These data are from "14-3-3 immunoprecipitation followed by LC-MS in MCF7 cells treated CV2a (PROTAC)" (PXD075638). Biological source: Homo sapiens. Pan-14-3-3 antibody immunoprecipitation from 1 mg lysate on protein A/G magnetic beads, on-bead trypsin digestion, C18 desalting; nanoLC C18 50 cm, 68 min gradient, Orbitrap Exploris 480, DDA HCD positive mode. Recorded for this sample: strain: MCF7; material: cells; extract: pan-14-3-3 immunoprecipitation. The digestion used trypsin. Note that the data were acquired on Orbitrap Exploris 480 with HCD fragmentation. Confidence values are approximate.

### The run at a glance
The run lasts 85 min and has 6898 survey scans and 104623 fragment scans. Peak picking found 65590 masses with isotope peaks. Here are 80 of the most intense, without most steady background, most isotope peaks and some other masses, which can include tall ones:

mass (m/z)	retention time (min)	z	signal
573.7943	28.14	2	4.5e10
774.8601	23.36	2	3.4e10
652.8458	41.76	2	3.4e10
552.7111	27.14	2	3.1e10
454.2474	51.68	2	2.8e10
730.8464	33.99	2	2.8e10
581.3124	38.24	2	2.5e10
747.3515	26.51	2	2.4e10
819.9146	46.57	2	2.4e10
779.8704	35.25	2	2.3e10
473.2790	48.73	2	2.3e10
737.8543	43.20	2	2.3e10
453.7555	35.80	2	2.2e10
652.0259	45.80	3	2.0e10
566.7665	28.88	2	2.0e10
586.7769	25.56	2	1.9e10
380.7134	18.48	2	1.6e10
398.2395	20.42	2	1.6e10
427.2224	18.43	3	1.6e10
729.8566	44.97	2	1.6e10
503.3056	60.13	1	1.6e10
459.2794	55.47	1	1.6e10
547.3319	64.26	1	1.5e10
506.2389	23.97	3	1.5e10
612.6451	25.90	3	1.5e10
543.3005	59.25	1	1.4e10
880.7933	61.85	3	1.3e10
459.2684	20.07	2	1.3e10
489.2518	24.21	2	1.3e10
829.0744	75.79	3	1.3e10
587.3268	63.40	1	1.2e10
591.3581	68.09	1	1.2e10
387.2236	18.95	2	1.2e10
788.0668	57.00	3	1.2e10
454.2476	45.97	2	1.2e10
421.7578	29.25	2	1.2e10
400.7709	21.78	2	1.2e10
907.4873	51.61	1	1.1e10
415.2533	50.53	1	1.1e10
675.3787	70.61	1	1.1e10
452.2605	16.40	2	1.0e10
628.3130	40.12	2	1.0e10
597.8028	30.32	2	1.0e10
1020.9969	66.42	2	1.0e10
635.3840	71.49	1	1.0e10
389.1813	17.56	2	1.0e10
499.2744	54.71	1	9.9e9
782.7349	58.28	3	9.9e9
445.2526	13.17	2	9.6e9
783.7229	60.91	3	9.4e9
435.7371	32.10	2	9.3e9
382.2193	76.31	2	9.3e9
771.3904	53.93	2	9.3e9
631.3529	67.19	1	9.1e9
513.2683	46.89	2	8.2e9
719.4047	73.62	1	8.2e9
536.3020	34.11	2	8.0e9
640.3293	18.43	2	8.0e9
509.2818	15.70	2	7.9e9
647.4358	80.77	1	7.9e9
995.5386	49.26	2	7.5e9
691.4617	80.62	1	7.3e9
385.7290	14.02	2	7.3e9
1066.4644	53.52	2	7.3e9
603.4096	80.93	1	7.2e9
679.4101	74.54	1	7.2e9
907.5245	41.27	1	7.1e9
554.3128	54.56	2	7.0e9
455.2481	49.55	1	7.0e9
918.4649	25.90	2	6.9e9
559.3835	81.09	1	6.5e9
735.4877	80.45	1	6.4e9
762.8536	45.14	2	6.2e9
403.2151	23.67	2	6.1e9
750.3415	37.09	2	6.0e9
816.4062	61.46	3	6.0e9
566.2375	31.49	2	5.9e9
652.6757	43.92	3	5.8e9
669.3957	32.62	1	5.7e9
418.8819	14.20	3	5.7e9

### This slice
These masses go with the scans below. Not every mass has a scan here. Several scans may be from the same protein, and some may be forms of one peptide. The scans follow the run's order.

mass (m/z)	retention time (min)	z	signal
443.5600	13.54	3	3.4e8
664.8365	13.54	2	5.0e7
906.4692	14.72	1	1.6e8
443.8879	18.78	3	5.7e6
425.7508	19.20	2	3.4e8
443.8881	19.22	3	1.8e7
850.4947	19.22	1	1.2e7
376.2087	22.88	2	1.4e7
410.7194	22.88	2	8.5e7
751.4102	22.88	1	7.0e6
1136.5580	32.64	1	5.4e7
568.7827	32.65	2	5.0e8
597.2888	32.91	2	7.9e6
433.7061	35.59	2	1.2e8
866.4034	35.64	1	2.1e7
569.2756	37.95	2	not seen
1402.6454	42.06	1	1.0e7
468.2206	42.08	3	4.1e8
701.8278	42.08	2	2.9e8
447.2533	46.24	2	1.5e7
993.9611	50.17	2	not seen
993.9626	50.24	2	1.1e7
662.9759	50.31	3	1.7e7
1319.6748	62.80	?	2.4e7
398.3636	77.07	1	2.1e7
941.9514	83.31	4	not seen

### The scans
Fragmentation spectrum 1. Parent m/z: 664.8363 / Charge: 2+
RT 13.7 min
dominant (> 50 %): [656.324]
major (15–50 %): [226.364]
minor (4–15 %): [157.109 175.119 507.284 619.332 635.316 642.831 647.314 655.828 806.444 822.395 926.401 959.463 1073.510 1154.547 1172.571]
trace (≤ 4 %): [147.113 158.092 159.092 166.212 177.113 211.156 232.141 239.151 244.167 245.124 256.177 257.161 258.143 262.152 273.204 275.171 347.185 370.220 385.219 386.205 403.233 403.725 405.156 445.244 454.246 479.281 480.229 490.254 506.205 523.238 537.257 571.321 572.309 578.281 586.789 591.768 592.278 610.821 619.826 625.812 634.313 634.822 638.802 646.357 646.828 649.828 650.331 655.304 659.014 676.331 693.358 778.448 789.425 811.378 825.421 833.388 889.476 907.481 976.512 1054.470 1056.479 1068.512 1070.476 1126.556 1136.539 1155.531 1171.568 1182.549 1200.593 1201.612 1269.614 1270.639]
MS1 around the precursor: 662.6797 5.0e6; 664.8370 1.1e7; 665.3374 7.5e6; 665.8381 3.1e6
Plausible peptides:
1. RVNHWLTC(cam)SR - 99%
Protein: Unconventional myosin-VI (MYO6, Q9UM54)
Ions assigned:
m/z 157.109: y1-H2O
m/z 158.092: y1-NH3
m/z 159.092: imm. W
m/z 175.119: y1
m/z 239.151: b2-NH3
m/z 245.124: y2-NH3
m/z 256.177: b2
m/z 262.152: y2
m/z 347.185: b5 2+
m/z 370.220: b3
m/z 403.725: b6 2+
m/z 405.156: y3-NH3
m/z 445.244: b7-H2O 2+
m/z 454.246: b7 2+
m/z 480.229: y7 2+
m/z 490.254: b4-NH3
m/z 506.205: y4-NH3
m/z 507.284: b4
m/z 523.238: y4
m/z 537.257: y8 2+
m/z 578.281: y9-NH3 2+
m/z 586.789: y9 2+
m/z 655.828: precursor-H2O 2+
m/z 656.324: precursor-NH3 2+
m/z 676.331: b5-NH3
m/z 693.358: b5
m/z 778.448: a6
m/z 789.425: b6-NH3
m/z 806.444: b6
m/z 822.395: y6
m/z 889.476: b7-H2O
m/z 907.481: b7
m/z 959.463: y7
m/z 1056.479: y8-NH3
m/z 1073.510: y8
m/z 1126.556: a9
m/z 1136.539: b9-H2O
m/z 1154.547: b9
m/z 1155.531: y9-NH3
m/z 1172.571: y9

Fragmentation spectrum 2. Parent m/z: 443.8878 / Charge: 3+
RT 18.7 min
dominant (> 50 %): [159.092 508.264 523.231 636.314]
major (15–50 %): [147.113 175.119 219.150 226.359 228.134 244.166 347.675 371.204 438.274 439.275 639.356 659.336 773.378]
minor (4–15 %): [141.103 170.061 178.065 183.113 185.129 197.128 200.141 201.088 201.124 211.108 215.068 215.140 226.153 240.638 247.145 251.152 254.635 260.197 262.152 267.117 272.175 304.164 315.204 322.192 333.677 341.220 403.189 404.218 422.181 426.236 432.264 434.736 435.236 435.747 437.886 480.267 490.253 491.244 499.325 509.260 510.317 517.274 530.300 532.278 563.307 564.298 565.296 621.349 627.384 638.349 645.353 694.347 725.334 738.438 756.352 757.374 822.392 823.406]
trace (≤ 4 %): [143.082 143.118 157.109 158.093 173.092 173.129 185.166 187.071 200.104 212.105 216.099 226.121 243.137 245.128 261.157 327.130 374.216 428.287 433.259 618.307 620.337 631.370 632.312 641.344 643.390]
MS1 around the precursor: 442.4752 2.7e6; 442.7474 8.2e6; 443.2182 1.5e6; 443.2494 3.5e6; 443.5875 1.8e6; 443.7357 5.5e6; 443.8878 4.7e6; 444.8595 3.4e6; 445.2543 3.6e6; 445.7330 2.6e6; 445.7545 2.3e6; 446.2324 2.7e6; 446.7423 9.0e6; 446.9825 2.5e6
Against scan 1, the neutral mass is about 0.98 Da heavier. The peaks in common include that scan's y1, y2, y4 and y6. Moved by the same mass, divided by the ion's charge: that scan's b3 to 371.204, b4 to 508.264, b5 to 694.347, b5 2+ to 347.675, b6 2+ to 404.218.
Plausible peptides:
1. RVN(deam)HWLTC(cam)SR - 98%
Protein: Unconventional myosin-VI (MYO6, Q9UM54)
Ions assigned:
m/z 157.109: y1-H2O
m/z 158.093: y1-NH3
m/z 159.092: imm. W
m/z 175.119: y1
m/z 245.128: y2-NH3
m/z 254.635: b4 2+
m/z 262.152: y2
m/z 347.675: b5 2+
m/z 371.204: b3
m/z 403.189: y6-NH3 2+
m/z 404.218: b6 2+
m/z 422.181: y3
m/z 437.886: precursor-H2O 3+
m/z 480.267: a4
m/z 490.253: b4-H2O
m/z 508.264: b4
m/z 523.231: y4
m/z 618.307: y5-H2O
m/z 636.314: y5
m/z 694.347: b5
m/z 822.392: y6

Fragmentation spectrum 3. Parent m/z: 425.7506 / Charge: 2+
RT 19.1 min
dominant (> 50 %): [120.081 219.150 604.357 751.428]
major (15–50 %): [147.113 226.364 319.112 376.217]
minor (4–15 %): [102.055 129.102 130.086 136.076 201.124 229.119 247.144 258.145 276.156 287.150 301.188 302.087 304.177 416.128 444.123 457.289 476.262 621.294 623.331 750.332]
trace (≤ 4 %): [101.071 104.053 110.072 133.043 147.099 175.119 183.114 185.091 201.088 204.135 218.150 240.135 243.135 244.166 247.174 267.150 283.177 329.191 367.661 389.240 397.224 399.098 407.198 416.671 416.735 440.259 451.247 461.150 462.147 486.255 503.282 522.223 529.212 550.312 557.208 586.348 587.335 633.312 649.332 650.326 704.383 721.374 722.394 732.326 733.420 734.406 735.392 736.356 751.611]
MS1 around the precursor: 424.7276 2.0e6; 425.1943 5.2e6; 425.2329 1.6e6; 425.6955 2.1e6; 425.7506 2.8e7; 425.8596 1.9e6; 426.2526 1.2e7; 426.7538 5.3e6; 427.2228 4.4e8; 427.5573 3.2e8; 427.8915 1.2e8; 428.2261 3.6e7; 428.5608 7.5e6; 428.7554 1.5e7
Plausible peptides:
1. VFFRPGK - 99%
Protein: Unconventional myosin-VI (MYO6, Q9UM54)
Ions assigned:
m/z 120.081: imm. F
m/z 129.102: y1-H2O
m/z 130.086: y1-NH3
m/z 147.113: y1
m/z 204.135: y2
m/z 219.150: a2
m/z 247.144: b2
m/z 267.150: b4-NH3 2+
m/z 283.177: y3-H2O
m/z 301.188: y3
m/z 304.177: internal FR
m/z 376.217: y6 2+
m/z 440.259: y4-NH3
m/z 451.247: internal FFR
m/z 457.289: y4
m/z 550.312: b4
m/z 587.335: y5-NH3
m/z 604.357: y5
m/z 704.383: b6
m/z 734.406: y6-NH3
m/z 751.428: y6

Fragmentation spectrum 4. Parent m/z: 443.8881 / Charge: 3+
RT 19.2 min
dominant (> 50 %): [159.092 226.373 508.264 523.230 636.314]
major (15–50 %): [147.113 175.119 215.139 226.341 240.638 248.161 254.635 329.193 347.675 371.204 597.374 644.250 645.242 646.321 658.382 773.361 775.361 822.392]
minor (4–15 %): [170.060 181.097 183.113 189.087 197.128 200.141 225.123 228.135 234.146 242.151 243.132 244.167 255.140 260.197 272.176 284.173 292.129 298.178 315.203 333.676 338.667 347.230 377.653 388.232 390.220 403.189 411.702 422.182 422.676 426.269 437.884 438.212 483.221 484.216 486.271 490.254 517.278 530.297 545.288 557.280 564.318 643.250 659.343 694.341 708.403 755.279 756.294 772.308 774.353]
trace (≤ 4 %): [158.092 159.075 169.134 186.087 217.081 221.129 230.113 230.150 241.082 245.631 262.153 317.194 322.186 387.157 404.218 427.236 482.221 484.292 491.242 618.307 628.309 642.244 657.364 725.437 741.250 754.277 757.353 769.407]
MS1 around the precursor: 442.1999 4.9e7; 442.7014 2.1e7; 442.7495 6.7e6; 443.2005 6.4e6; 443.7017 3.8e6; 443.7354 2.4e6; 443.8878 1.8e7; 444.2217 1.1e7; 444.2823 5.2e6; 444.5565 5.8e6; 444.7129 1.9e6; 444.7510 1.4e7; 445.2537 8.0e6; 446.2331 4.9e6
The same precursor as scan 2. Shared peaks include that scan's b5 2+, b6 2+, y1, y2, y3, y4, y5 and y6.
Plausible peptides:
1. RVN(deam)HWLTC(cam)SR - 90%
Protein: Unconventional myosin-VI (MYO6, Q9UM54)
Ions assigned:
m/z 158.092: y1-NH3
m/z 159.092: imm. W
m/z 175.119: y1
m/z 245.631: b4-H2O 2+
m/z 254.635: b4 2+
m/z 262.153: y2
m/z 338.667: b5-H2O 2+
m/z 347.675: b5 2+
m/z 371.204: b3
m/z 403.189: y6-NH3 2+
m/z 404.218: b6 2+
m/z 411.702: y6 2+
m/z 422.182: y3
m/z 437.884: precursor-H2O 3+
m/z 438.212: precursor-NH3 3+
m/z 490.254: b4-H2O
m/z 491.242: b4-NH3
m/z 508.264: b4
m/z 523.230: y4
m/z 618.307: y5-H2O
m/z 636.314: y5
m/z 694.341: b5
m/z 822.392: y6

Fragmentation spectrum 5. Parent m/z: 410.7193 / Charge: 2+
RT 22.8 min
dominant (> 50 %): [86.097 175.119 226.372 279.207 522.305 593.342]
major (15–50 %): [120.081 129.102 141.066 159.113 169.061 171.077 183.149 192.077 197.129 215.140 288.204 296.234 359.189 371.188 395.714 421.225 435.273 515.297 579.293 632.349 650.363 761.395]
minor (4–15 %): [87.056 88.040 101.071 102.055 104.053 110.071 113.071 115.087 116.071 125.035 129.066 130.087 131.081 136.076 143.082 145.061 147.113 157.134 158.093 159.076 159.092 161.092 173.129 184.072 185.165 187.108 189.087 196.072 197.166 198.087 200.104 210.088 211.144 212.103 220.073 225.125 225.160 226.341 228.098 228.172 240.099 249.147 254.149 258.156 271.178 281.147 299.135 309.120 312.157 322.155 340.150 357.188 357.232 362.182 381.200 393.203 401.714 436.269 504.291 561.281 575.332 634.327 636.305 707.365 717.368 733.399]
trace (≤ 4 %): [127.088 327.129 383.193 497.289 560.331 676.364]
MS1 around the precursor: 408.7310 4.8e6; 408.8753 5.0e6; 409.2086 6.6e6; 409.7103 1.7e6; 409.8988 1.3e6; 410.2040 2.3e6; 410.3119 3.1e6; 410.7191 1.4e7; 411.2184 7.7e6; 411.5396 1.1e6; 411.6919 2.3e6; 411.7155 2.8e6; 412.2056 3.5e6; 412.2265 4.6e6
Plausible peptides:
1. ST(-h2o)GASFIR - 75%
2. S(-h2o)TGASFIR - 15%
Localization is not certain.
Protein: Unconventional myosin-VI (MYO6, Q9UM54)
Ions assigned, taking the likeliest candidate:
m/z 86.097: imm. L/I
m/z 120.081: imm. F
m/z 143.082: a2
m/z 158.093: y1-NH3
m/z 171.077: b2
m/z 175.119: y1
m/z 200.104: a3
m/z 210.088: b3-H2O
m/z 212.103: internal T(-h2o)GA
m/z 228.098: b3
m/z 271.178: y2-NH3
m/z 288.204: y2
m/z 299.135: b4
m/z 401.714: precursor-H2O 2+
m/z 435.273: y3
m/z 504.291: y4-H2O
m/z 522.305: y4
m/z 575.332: y5-H2O
m/z 593.342: y5
m/z 632.349: y6-H2O
m/z 650.363: y6
m/z 733.399: y7

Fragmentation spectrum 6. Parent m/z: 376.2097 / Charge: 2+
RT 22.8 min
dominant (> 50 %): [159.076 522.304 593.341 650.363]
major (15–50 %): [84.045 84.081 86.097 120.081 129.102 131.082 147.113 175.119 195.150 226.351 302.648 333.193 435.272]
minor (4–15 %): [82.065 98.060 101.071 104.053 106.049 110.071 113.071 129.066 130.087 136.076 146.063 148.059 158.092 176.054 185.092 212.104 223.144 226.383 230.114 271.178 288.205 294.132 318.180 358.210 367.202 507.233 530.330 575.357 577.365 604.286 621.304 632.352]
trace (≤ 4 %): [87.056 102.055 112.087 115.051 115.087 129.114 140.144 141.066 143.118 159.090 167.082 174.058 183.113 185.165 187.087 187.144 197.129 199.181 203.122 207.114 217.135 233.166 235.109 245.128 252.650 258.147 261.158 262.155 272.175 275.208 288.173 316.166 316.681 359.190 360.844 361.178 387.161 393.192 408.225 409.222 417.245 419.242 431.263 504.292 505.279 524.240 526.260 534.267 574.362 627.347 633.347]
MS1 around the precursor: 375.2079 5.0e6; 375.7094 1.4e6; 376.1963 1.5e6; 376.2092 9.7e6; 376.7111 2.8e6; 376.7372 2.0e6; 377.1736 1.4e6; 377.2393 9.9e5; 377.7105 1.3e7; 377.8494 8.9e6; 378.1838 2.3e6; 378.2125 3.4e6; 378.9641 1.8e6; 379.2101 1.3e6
Plausible peptides:
1. TGASFIR - 99%
Protein: Unconventional myosin-VI (MYO6, Q9UM54)
Ions assigned:
m/z 86.097: imm. L/I
m/z 101.071: internal GA-CO
m/z 112.087: imm. R-NH3
m/z 120.081: imm. F
m/z 129.066: internal GA
m/z 129.114: imm. R
m/z 131.082: a2
m/z 141.066: b2-H2O
m/z 158.092: y1-NH3
m/z 159.076: b2
m/z 175.119: y1
m/z 207.114: internal SF-CO
m/z 212.104: b3-H2O
m/z 230.114: b3
m/z 233.166: internal FI-CO
m/z 235.109: internal SF
m/z 252.650: y4-H2O 2+
m/z 261.158: internal FI
m/z 271.178: y2-NH3
m/z 288.173: y5-H2O 2+
m/z 288.205: y2
m/z 316.681: y6-H2O 2+
m/z 367.202: precursor-H2O 2+
m/z 435.272: y3
m/z 504.292: y4-H2O
m/z 505.279: y4-NH3
m/z 522.304: y4
m/z 593.341: y5
m/z 632.352: y6-H2O
m/z 650.363: y6

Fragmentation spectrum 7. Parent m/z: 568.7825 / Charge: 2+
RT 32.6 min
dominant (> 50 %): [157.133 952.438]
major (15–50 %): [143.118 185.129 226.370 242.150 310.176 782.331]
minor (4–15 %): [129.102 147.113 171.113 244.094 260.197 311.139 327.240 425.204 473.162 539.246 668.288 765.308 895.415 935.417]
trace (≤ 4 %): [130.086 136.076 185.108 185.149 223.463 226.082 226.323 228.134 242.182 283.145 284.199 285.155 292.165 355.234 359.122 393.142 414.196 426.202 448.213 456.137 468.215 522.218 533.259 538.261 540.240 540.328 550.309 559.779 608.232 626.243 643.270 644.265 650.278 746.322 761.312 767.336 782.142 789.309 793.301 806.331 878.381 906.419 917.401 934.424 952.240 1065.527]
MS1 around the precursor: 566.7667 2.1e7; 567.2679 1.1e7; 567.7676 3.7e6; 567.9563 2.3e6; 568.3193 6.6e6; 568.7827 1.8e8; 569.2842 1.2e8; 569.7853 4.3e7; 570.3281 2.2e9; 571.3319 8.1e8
Plausible peptides:
1. ALGLNENDYK - 99%
Protein: Unconventional myosin-VI (MYO6, Q9UM54)
Ions assigned:
m/z 129.102: y1-H2O
m/z 130.086: y1-NH3
m/z 136.076: imm. Y
m/z 143.118: internal LG-CO
m/z 147.113: y1
m/z 157.133: a2
m/z 171.113: internal LG
m/z 185.129: b2
m/z 226.082: internal NE-H2O
m/z 228.134: internal LN
m/z 242.150: b3
m/z 244.094: internal NE
m/z 284.199: internal LGL
m/z 285.155: internal GLN
m/z 292.165: y2-H2O
m/z 310.176: y2
m/z 327.240: a4
m/z 355.234: b4
m/z 359.122: internal END
m/z 393.142: internal NDY
m/z 414.196: internal GLNE
m/z 425.204: y3
m/z 448.213: y7 2+
m/z 473.162: internal NEND
m/z 522.218: y4-NH3
m/z 533.259: y9 2+
m/z 539.246: y4
m/z 559.779: precursor-H2O 2+
m/z 650.278: y5-H2O
m/z 668.288: y5
m/z 765.308: y6-NH3
m/z 782.331: y6
m/z 878.381: y7-NH3
m/z 895.415: y7
m/z 934.424: y8-H2O
m/z 935.417: y8-NH3
m/z 952.438: y8
m/z 1065.527: y9

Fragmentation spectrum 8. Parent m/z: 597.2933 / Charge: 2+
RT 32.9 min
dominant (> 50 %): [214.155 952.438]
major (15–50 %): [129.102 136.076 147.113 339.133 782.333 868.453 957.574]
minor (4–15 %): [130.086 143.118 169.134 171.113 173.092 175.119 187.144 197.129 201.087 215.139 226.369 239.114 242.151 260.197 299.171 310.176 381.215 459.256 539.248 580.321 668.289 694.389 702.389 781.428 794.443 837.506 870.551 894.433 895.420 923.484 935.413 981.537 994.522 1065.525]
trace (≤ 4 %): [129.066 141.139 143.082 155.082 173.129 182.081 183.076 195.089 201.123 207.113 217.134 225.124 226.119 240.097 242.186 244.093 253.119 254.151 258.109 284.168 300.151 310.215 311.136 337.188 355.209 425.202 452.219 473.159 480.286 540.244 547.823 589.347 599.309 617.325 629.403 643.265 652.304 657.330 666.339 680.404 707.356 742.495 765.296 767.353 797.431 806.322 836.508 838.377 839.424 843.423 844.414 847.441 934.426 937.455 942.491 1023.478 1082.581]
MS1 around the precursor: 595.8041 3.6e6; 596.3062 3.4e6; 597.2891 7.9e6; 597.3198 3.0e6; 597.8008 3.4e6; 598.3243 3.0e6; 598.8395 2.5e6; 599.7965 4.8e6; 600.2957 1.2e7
Against scan 7, the neutral mass is about 57.02 Da heavier. Shared peaks include scan 7's y2, y3, y4, y5, y6, y7, y8 and y9. Moved by the same mass: that scan's b2 to 242.151, b3 to 299.171.
Plausible peptides:
1. (cam)-ALGLNENDYK - 70%
Protein: Unconventional myosin-VI (MYO6, Q9UM54), if the peptide is right
Ions assigned:
m/z 129.066: b1
m/z 129.102: y1-H2O
m/z 130.086: y1-NH3
m/z 136.076: imm. Y
m/z 143.118: internal LG-CO
m/z 147.113: y1
m/z 171.113: internal LG
m/z 214.155: a2
m/z 242.151: b2
m/z 244.093: internal NE
m/z 299.171: b3
m/z 310.176: y2
m/z 425.202: y3
m/z 539.248: y4
m/z 668.289: y5
m/z 782.333: y6
m/z 895.420: y7
m/z 934.426: y8-H2O
m/z 935.413: y8-NH3
m/z 952.438: y8
m/z 1065.525: y9

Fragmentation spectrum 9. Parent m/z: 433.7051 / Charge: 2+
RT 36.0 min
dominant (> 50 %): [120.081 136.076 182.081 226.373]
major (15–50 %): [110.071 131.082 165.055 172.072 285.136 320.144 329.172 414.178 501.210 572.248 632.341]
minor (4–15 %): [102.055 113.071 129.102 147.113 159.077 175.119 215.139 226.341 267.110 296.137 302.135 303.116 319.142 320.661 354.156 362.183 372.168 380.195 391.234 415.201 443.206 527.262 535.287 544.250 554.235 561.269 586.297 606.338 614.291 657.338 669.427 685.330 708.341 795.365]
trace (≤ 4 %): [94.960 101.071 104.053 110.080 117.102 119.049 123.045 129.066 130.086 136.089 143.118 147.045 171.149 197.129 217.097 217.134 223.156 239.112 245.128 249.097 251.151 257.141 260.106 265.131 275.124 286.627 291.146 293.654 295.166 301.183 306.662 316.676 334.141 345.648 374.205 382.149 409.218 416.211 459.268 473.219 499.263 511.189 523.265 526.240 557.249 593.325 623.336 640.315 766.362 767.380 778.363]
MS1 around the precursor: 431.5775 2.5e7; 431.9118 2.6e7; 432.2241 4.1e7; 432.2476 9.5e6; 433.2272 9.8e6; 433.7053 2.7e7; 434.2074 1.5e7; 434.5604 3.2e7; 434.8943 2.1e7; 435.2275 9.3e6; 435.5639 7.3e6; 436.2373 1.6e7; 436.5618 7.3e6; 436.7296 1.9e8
Plausible peptides:
1. ASFHELY - 98%
Protein: Unconventional myosin-VI (MYO6, Q9UM54)
Ions assigned:
m/z 102.055: imm. E
m/z 110.071: imm. H
m/z 120.081: imm. F
m/z 131.082: a2
m/z 136.076: imm. Y
m/z 159.077: b2
m/z 182.081: y1
m/z 239.112: internal HE-CO
m/z 249.097: internal HE-H2O
m/z 257.141: internal FH-CO
m/z 267.110: internal HE
m/z 285.136: internal FH
m/z 286.627: b5 2+
m/z 295.166: y2
m/z 354.156: internal SFH-H2O
m/z 362.183: internal HEL-H2O
m/z 372.168: internal SFH
m/z 380.195: internal HEL
m/z 414.178: internal FHE
m/z 443.206: b4
m/z 501.210: internal SFHE
m/z 527.262: internal FHEL
m/z 544.250: a5
m/z 554.235: b5-H2O
m/z 561.269: y4
m/z 572.248: b5
m/z 657.338: a6
m/z 685.330: b6
m/z 708.341: y5
m/z 795.365: y6

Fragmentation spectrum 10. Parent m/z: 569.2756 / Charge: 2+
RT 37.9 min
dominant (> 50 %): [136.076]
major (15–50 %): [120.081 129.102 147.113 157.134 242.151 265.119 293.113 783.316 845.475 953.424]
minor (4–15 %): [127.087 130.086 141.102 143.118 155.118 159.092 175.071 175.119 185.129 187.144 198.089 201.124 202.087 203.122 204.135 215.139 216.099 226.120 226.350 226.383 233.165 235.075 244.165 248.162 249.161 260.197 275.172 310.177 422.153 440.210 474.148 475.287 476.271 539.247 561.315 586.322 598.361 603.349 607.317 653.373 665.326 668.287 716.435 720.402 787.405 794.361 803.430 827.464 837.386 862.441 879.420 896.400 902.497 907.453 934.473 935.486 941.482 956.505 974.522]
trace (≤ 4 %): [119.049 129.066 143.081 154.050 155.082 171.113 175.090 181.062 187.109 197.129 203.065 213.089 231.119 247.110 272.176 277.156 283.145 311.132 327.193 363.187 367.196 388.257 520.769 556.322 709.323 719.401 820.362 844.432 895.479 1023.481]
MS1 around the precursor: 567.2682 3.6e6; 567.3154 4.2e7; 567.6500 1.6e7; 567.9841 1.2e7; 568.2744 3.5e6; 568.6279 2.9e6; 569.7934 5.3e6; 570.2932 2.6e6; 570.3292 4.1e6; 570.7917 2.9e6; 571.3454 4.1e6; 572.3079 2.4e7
Compared with scan 7, this peptide measures about 0.99 Da heavier. Shared peaks include that scan's b2, b3, y1, y2, y4 and y5. Moved by the same mass: that scan's y6 to 783.316, y7 to 896.400, y8 to 953.424.
Plausible peptides:
1. ALGLN(deam)ENDYK - 99%
Protein: Unconventional myosin-VI (MYO6, Q9UM54)
Ions assigned:
m/z 129.102: y1-H2O
m/z 130.086: y1-NH3
m/z 136.076: imm. Y
m/z 147.113: y1
m/z 157.134: a2
m/z 185.129: b2
m/z 242.151: b3
m/z 310.177: y2
m/z 474.148: internal N(deam)END
m/z 539.247: y4
m/z 668.287: y5
m/z 783.316: y6
m/z 896.400: y7
m/z 953.424: y8

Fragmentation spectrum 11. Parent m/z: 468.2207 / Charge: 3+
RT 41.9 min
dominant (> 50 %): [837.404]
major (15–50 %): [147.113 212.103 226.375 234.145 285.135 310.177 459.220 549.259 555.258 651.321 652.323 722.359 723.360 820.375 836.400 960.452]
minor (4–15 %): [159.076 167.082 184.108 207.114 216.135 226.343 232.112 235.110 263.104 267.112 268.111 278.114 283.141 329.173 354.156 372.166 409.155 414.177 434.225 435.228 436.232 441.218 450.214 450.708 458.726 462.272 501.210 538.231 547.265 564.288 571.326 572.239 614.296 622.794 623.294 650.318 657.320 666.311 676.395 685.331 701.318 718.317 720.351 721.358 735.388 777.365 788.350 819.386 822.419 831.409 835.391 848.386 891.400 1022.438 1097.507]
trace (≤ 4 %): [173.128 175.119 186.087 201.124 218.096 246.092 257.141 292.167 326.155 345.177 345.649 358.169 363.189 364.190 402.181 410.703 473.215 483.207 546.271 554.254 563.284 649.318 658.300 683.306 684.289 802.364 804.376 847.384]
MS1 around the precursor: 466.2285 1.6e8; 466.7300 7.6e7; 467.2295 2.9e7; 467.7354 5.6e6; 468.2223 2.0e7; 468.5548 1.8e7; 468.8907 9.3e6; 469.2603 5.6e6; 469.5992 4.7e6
Compared with scan 9, this peptide measures about 536.24 Da heavier. Recurring here: that scan's b2, b5 and b6. Shifted by that mass: that scan's y1 to 718.317 (y5 here), y2 to 831.409 (y6 here), y4 to 1097.507 (y8 here).
Plausible peptides:
1. ASFHELYNMYK - 99%
Protein: Unconventional myosin-VI (MYO6, Q9UM54)
Ions assigned:
m/z 147.113: y1
m/z 159.076: b2
m/z 292.167: y2-H2O
m/z 310.177: y2
m/z 354.156: internal SFH-H2O
m/z 372.166: internal SFH
m/z 409.155: internal YNM
m/z 414.177: internal FHE
m/z 441.218: y3
m/z 473.215: b8-NH3 2+
m/z 501.210: internal SFHE
m/z 538.231: y4-NH3
m/z 549.259: y8 2+
m/z 555.258: y4
m/z 572.239: b5
m/z 622.794: y9 2+
m/z 623.294: y9 2+ iso1
m/z 666.311: y10 2+
m/z 685.331: b6
m/z 718.317: y5
m/z 831.409: y6
m/z 848.386: b7
m/z 960.452: y7
m/z 1097.507: y8

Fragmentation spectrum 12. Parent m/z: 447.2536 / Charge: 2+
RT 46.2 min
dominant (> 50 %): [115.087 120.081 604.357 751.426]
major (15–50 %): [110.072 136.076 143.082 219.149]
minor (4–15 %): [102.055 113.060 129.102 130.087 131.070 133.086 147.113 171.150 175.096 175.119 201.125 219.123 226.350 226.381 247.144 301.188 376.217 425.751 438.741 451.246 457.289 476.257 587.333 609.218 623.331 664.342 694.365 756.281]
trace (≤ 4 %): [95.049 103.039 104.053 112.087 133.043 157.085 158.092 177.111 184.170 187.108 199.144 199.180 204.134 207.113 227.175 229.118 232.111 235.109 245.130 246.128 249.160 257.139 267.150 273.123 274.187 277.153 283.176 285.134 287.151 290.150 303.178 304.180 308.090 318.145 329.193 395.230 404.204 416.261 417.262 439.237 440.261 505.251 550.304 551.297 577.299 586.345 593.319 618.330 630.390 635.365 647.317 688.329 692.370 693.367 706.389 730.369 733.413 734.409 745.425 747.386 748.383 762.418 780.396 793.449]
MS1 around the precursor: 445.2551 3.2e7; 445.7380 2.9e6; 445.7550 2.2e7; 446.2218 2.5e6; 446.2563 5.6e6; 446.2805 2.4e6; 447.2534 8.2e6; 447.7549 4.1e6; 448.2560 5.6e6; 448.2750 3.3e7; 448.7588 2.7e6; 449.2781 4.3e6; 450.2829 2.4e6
Relative to scan 3, the neutral mass is about 43.01 Da heavier. The peaks in common include scan 3's y1, y2, y3, y4, y5, y6 and y6 2+. Shifted by that mass: scan 3's b2 to 290.150, b4 to 593.319.
Plausible peptides:
1. (carb)-VFFRPGK - 75%
Protein: Unconventional myosin-VI (MYO6, Q9UM54), if the peptide is right
Ions assigned:
m/z 112.087: imm. R-NH3
m/z 115.087: a1
m/z 120.081: imm. F
m/z 129.102: y1-H2O
m/z 130.087: y1-NH3
m/z 143.082: b1
m/z 147.113: y1
m/z 187.108: y2-NH3
m/z 204.134: y2
m/z 283.176: y3-H2O
m/z 290.150: b2
m/z 301.188: y3
m/z 304.180: internal FR
m/z 376.217: y6 2+
m/z 438.741: precursor-NH3 2+
m/z 440.261: y4-NH3
m/z 451.246: internal FFR
m/z 457.289: y4
m/z 587.333: y5-NH3
m/z 593.319: b4
m/z 604.357: y5
m/z 730.369: b6-NH3
m/z 751.426: y6

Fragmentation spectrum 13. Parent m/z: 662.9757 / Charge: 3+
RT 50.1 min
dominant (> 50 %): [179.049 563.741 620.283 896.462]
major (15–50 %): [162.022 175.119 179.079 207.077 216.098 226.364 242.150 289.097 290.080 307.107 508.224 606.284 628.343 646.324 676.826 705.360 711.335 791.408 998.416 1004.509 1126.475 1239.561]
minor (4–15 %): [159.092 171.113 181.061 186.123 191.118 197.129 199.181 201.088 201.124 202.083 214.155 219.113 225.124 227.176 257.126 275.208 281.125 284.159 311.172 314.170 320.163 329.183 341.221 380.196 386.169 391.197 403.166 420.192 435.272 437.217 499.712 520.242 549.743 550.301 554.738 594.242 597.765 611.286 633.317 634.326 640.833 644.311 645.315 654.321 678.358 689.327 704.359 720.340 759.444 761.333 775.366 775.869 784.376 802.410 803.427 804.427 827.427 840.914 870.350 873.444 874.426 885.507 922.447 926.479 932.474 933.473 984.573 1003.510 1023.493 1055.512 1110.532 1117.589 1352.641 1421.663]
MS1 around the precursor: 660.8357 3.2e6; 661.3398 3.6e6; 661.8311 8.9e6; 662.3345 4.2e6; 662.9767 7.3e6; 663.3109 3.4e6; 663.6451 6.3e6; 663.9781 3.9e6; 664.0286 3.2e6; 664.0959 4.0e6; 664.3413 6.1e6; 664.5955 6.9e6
Plausible peptides:
1. MTSHHFEGAQILSQLQC(cam) - 99%
Protein: Unconventional myosin-VI (MYO6, Q9UM54)
Ions assigned:
m/z 179.049: y1
m/z 257.126: internal GAQ
m/z 289.097: y2-H2O
m/z 290.080: y2-NH3
m/z 307.107: y2
m/z 311.172: internal LSQ-H2O
m/z 329.183: internal LSQ
m/z 386.169: internal EGAQ
m/z 403.166: y3-NH3
m/z 420.192: y3
m/z 499.712: b9 2+
m/z 554.738: b10-H2O 2+
m/z 563.741: b10 2+
m/z 594.242: b5
m/z 620.283: b11 2+
m/z 676.826: b12 2+
m/z 711.335: b13-H2O 2+
m/z 720.340: b13 2+
m/z 775.366: b14-H2O 2+
m/z 775.869: b14-H2O 2+ iso1
m/z 784.376: b14 2+
m/z 840.914: b15 2+
m/z 870.350: b7
m/z 998.416: b9
m/z 1126.475: b10
m/z 1239.561: b11
m/z 1352.641: b12
m/z 1421.663: b13-H2O

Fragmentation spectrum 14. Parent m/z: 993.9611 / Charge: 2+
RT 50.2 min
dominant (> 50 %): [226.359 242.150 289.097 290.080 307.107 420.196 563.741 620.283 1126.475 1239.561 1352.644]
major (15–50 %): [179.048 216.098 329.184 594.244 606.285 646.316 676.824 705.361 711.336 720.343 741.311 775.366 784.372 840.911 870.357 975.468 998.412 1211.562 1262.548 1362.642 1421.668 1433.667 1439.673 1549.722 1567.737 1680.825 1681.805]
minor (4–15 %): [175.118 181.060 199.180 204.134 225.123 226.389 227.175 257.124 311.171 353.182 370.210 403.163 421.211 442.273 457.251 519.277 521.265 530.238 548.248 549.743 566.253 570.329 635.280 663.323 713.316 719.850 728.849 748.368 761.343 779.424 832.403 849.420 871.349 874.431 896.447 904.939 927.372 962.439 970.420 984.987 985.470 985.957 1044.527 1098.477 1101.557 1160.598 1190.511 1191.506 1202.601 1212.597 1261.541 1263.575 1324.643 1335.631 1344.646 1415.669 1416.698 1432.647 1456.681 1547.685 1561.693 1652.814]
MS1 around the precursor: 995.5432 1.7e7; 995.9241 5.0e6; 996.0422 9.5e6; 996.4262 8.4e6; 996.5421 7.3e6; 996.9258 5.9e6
Same neutral mass as scan 13, in a different charge state and at about the same time. Shared peaks include scan 13's b12, b12 2+, b13 2+, b14 2+, b15 2+, y1, y2 and y3.
Plausible peptides:
1. MTSHHFEGAQILSQLQC(cam) - 99%
Protein: Unconventional myosin-VI (MYO6, Q9UM54)
Ions assigned:
m/z 179.048: y1
m/z 199.180: internal IL-CO
m/z 216.098: internal SQ
m/z 227.175: internal IL
m/z 242.150: internal QI
m/z 257.124: internal GAQ
m/z 289.097: y2-H2O
m/z 290.080: y2-NH3
m/z 307.107: y2
m/z 311.171: internal LSQ-H2O
m/z 329.184: internal LSQ
m/z 370.210: internal QLQ
m/z 403.163: y3-NH3
m/z 420.196: y3
m/z 530.238: y4-H2O
m/z 548.248: y4
m/z 563.741: b10 2+
m/z 566.253: a5
m/z 594.244: b5
m/z 620.283: b11 2+
m/z 635.280: y5
m/z 676.824: b12 2+
m/z 711.336: b13-H2O 2+
m/z 713.316: a6
m/z 720.343: b13 2+
m/z 741.311: b6
m/z 748.368: y6
m/z 775.366: b14-H2O 2+
m/z 784.372: b14 2+
m/z 832.403: b15-NH3 2+
m/z 840.911: b15 2+
m/z 870.357: b7
m/z 904.939: b16 2+
m/z 927.372: b8
m/z 970.420: a9
m/z 998.412: b9
m/z 1098.477: a10
m/z 1126.475: b10
m/z 1211.562: a11
m/z 1239.561: b11
m/z 1324.643: a12
m/z 1335.631: b12-NH3
m/z 1352.644: b12
m/z 1421.668: b13-H2O
m/z 1439.673: b13
m/z 1549.722: b14-H2O
m/z 1567.737: b14
m/z 1652.814: a15
m/z 1680.825: b15

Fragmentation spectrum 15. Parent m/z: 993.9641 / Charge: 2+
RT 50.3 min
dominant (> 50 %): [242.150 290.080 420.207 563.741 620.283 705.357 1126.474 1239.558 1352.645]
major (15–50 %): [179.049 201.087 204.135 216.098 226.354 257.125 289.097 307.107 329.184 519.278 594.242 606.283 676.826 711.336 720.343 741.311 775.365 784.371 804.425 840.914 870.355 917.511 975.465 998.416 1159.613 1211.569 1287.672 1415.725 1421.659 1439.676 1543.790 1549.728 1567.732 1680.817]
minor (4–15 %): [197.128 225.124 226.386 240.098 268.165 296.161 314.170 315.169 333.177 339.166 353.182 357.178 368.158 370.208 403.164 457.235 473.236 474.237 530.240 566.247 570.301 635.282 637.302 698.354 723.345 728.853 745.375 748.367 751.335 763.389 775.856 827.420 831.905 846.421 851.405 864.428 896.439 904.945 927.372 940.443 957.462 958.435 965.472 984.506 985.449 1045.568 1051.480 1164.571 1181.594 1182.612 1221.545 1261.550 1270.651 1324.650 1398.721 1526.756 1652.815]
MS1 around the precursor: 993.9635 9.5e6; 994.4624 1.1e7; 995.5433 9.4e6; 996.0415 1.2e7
Same precursor as scan 14 and at about the same time. The peaks in common include that scan's b14 2+, b15, b15 2+, b16 2+, y1, y2, y5 and y6.
Plausible peptides:
1. MTSHHFEGAQILSQLQC(cam) - 99%
Protein: Unconventional myosin-VI (MYO6, Q9UM54)
Ions assigned:
m/z 179.049: y1
m/z 216.098: internal SQ
m/z 242.150: internal QI
m/z 257.125: internal GAQ
m/z 289.097: y2-H2O
m/z 290.080: y2-NH3
m/z 307.107: y2
m/z 329.184: internal LSQ
m/z 370.208: internal QLQ
m/z 403.164: y3-NH3
m/z 530.240: y4-H2O
m/z 563.741: b10 2+
m/z 566.247: a5
m/z 594.242: b5
m/z 620.283: b11 2+
m/z 635.282: y5
m/z 676.826: b12 2+
m/z 711.336: b13-H2O 2+
m/z 720.343: b13 2+
m/z 741.311: b6
m/z 748.367: y6
m/z 775.365: b14-H2O 2+
m/z 775.856: b14-NH3 2+
m/z 784.371: b14 2+
m/z 831.905: b15-H2O 2+
m/z 840.914: b15 2+
m/z 870.355: b7
m/z 904.945: b16 2+
m/z 927.372: b8
m/z 985.449: precursor-NH3 2+
m/z 998.416: b9
m/z 1126.474: b10
m/z 1211.569: a11
m/z 1221.545: b11-H2O
m/z 1239.558: b11
m/z 1324.650: a12
m/z 1352.645: b12
m/z 1421.659: b13-H2O
m/z 1439.676: b13
m/z 1549.728: b14-H2O
m/z 1567.732: b14
m/z 1652.815: a15
m/z 1680.817: b15

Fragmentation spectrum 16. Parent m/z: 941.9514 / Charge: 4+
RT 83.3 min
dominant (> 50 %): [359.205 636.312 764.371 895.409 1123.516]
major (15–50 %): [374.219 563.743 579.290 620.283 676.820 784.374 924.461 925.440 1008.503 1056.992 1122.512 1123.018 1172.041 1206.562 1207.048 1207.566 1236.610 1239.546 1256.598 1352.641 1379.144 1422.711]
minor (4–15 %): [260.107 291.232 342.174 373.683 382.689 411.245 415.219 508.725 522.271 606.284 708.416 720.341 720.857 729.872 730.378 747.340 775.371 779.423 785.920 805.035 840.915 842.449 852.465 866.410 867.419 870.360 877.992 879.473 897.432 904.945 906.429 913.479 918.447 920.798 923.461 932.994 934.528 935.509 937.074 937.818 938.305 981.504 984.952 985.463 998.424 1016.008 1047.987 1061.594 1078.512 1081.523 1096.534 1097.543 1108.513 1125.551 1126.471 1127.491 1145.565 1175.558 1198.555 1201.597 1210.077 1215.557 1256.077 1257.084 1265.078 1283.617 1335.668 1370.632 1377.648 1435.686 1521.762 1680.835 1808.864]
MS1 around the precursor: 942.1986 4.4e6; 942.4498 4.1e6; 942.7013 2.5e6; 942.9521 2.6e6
Against scan 15, this peptide measures about 1777.86 Da heavier. Recurring here: that scan's b11 2+, b12, b12 2+, b13 2+, b14 2+, b15, b15 2+ and b16 2+.
Plausible peptides:
1. MTSHHFEGAQILSQLQC(cam)SGMVSVLDLMQGGYPSR - 99%
Protein: Unconventional myosin-VI (MYO6, Q9UM54)
Ions assigned:
m/z 260.107: internal MQ
m/z 342.174: y3-NH3
m/z 359.205: y3
m/z 373.683: y7-H2O 2+
m/z 382.689: y7 2+
m/z 415.219: internal SVLD
m/z 522.271: y4
m/z 563.743: b10 2+
m/z 579.290: y5
m/z 620.283: b11 2+
m/z 636.312: y6
m/z 676.820: b12 2+
m/z 720.341: b13 2+
m/z 747.340: y7-NH3
m/z 764.371: y7
m/z 775.371: b14-H2O 2+
m/z 784.374: b14 2+
m/z 840.915: b15 2+
m/z 870.360: b7
m/z 895.409: y8
m/z 904.945: b16 2+
m/z 984.952: b17 2+
m/z 985.463: b17 2+ iso1
m/z 998.424: b9
m/z 1008.503: y9
m/z 1047.987: b19-H2O 2+
m/z 1056.992: b19 2+
m/z 1122.512: b20 2+
m/z 1123.018: b20 2+ iso1
m/z 1123.516: y10
m/z 1126.471: b10
m/z 1172.041: b21 2+
m/z 1198.555: y22-NH3 2+
m/z 1206.562: b22-H2O 2+
m/z 1215.557: b22 2+
m/z 1236.610: y11
m/z 1239.546: b11
m/z 1256.077: b23-H2O 2+
m/z 1265.078: b23 2+
m/z 1335.668: y12
m/z 1352.641: b12
m/z 1370.632: b25-NH3 2+
m/z 1379.144: b25 2+
m/z 1422.711: y13
m/z 1435.686: b26 2+
m/z 1521.762: y14
m/z 1680.835: b15
m/z 1808.864: b16

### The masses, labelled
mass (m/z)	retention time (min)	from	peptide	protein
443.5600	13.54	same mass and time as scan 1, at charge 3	RVNHWLTC(cam)SR	MYO6
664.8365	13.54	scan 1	RVNHWLTC(cam)SR	MYO6
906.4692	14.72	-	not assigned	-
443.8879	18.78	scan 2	RVN(deam)HWLTC(cam)SR	MYO6
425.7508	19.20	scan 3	VFFRPGK	MYO6
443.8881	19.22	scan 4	RVN(deam)HWLTC(cam)SR	MYO6
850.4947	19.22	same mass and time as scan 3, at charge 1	VFFRPGK	MYO6
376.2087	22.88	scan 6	TGASFIR	MYO6
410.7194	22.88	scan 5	ST(-h2o)GASFIR (site uncertain)	MYO6
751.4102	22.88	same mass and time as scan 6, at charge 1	TGASFIR	MYO6
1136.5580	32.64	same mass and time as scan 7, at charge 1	ALGLNENDYK	MYO6
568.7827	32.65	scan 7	ALGLNENDYK	MYO6
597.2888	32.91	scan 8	(cam)-ALGLNENDYK (uncertain)	MYO6, if the peptide is right
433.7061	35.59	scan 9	ASFHELY	MYO6
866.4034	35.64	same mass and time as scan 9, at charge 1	ASFHELY	MYO6
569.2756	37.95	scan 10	ALGLN(deam)ENDYK	MYO6
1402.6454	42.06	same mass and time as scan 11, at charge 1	ASFHELYNMYK	MYO6
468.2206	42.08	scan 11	ASFHELYNMYK	MYO6
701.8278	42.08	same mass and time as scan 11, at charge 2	ASFHELYNMYK	MYO6
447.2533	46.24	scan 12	(carb)-VFFRPGK (uncertain)	MYO6, if the peptide is right
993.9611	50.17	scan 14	MTSHHFEGAQILSQLQC(cam)	MYO6
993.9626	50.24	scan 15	MTSHHFEGAQILSQLQC(cam)	MYO6
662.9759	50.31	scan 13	MTSHHFEGAQILSQLQC(cam)	MYO6
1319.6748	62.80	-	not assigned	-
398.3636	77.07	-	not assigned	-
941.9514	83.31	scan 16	MTSHHFEGAQILSQLQC(cam)SGMVSVLDLMQGGYPSR	MYO6

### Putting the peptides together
- Scans 1, 2, 3, 4, 5, 6, 7, 9, 10, 11, 13, 14, 15 and 16: 9 peptides of Unconventional myosin-VI (MYO6, Q9UM54). These scans cover residues 660-667, 675-719, 741-750, 756-762 and 783-792 of its 1294 residues. Scans 8 and 12 may belong here too.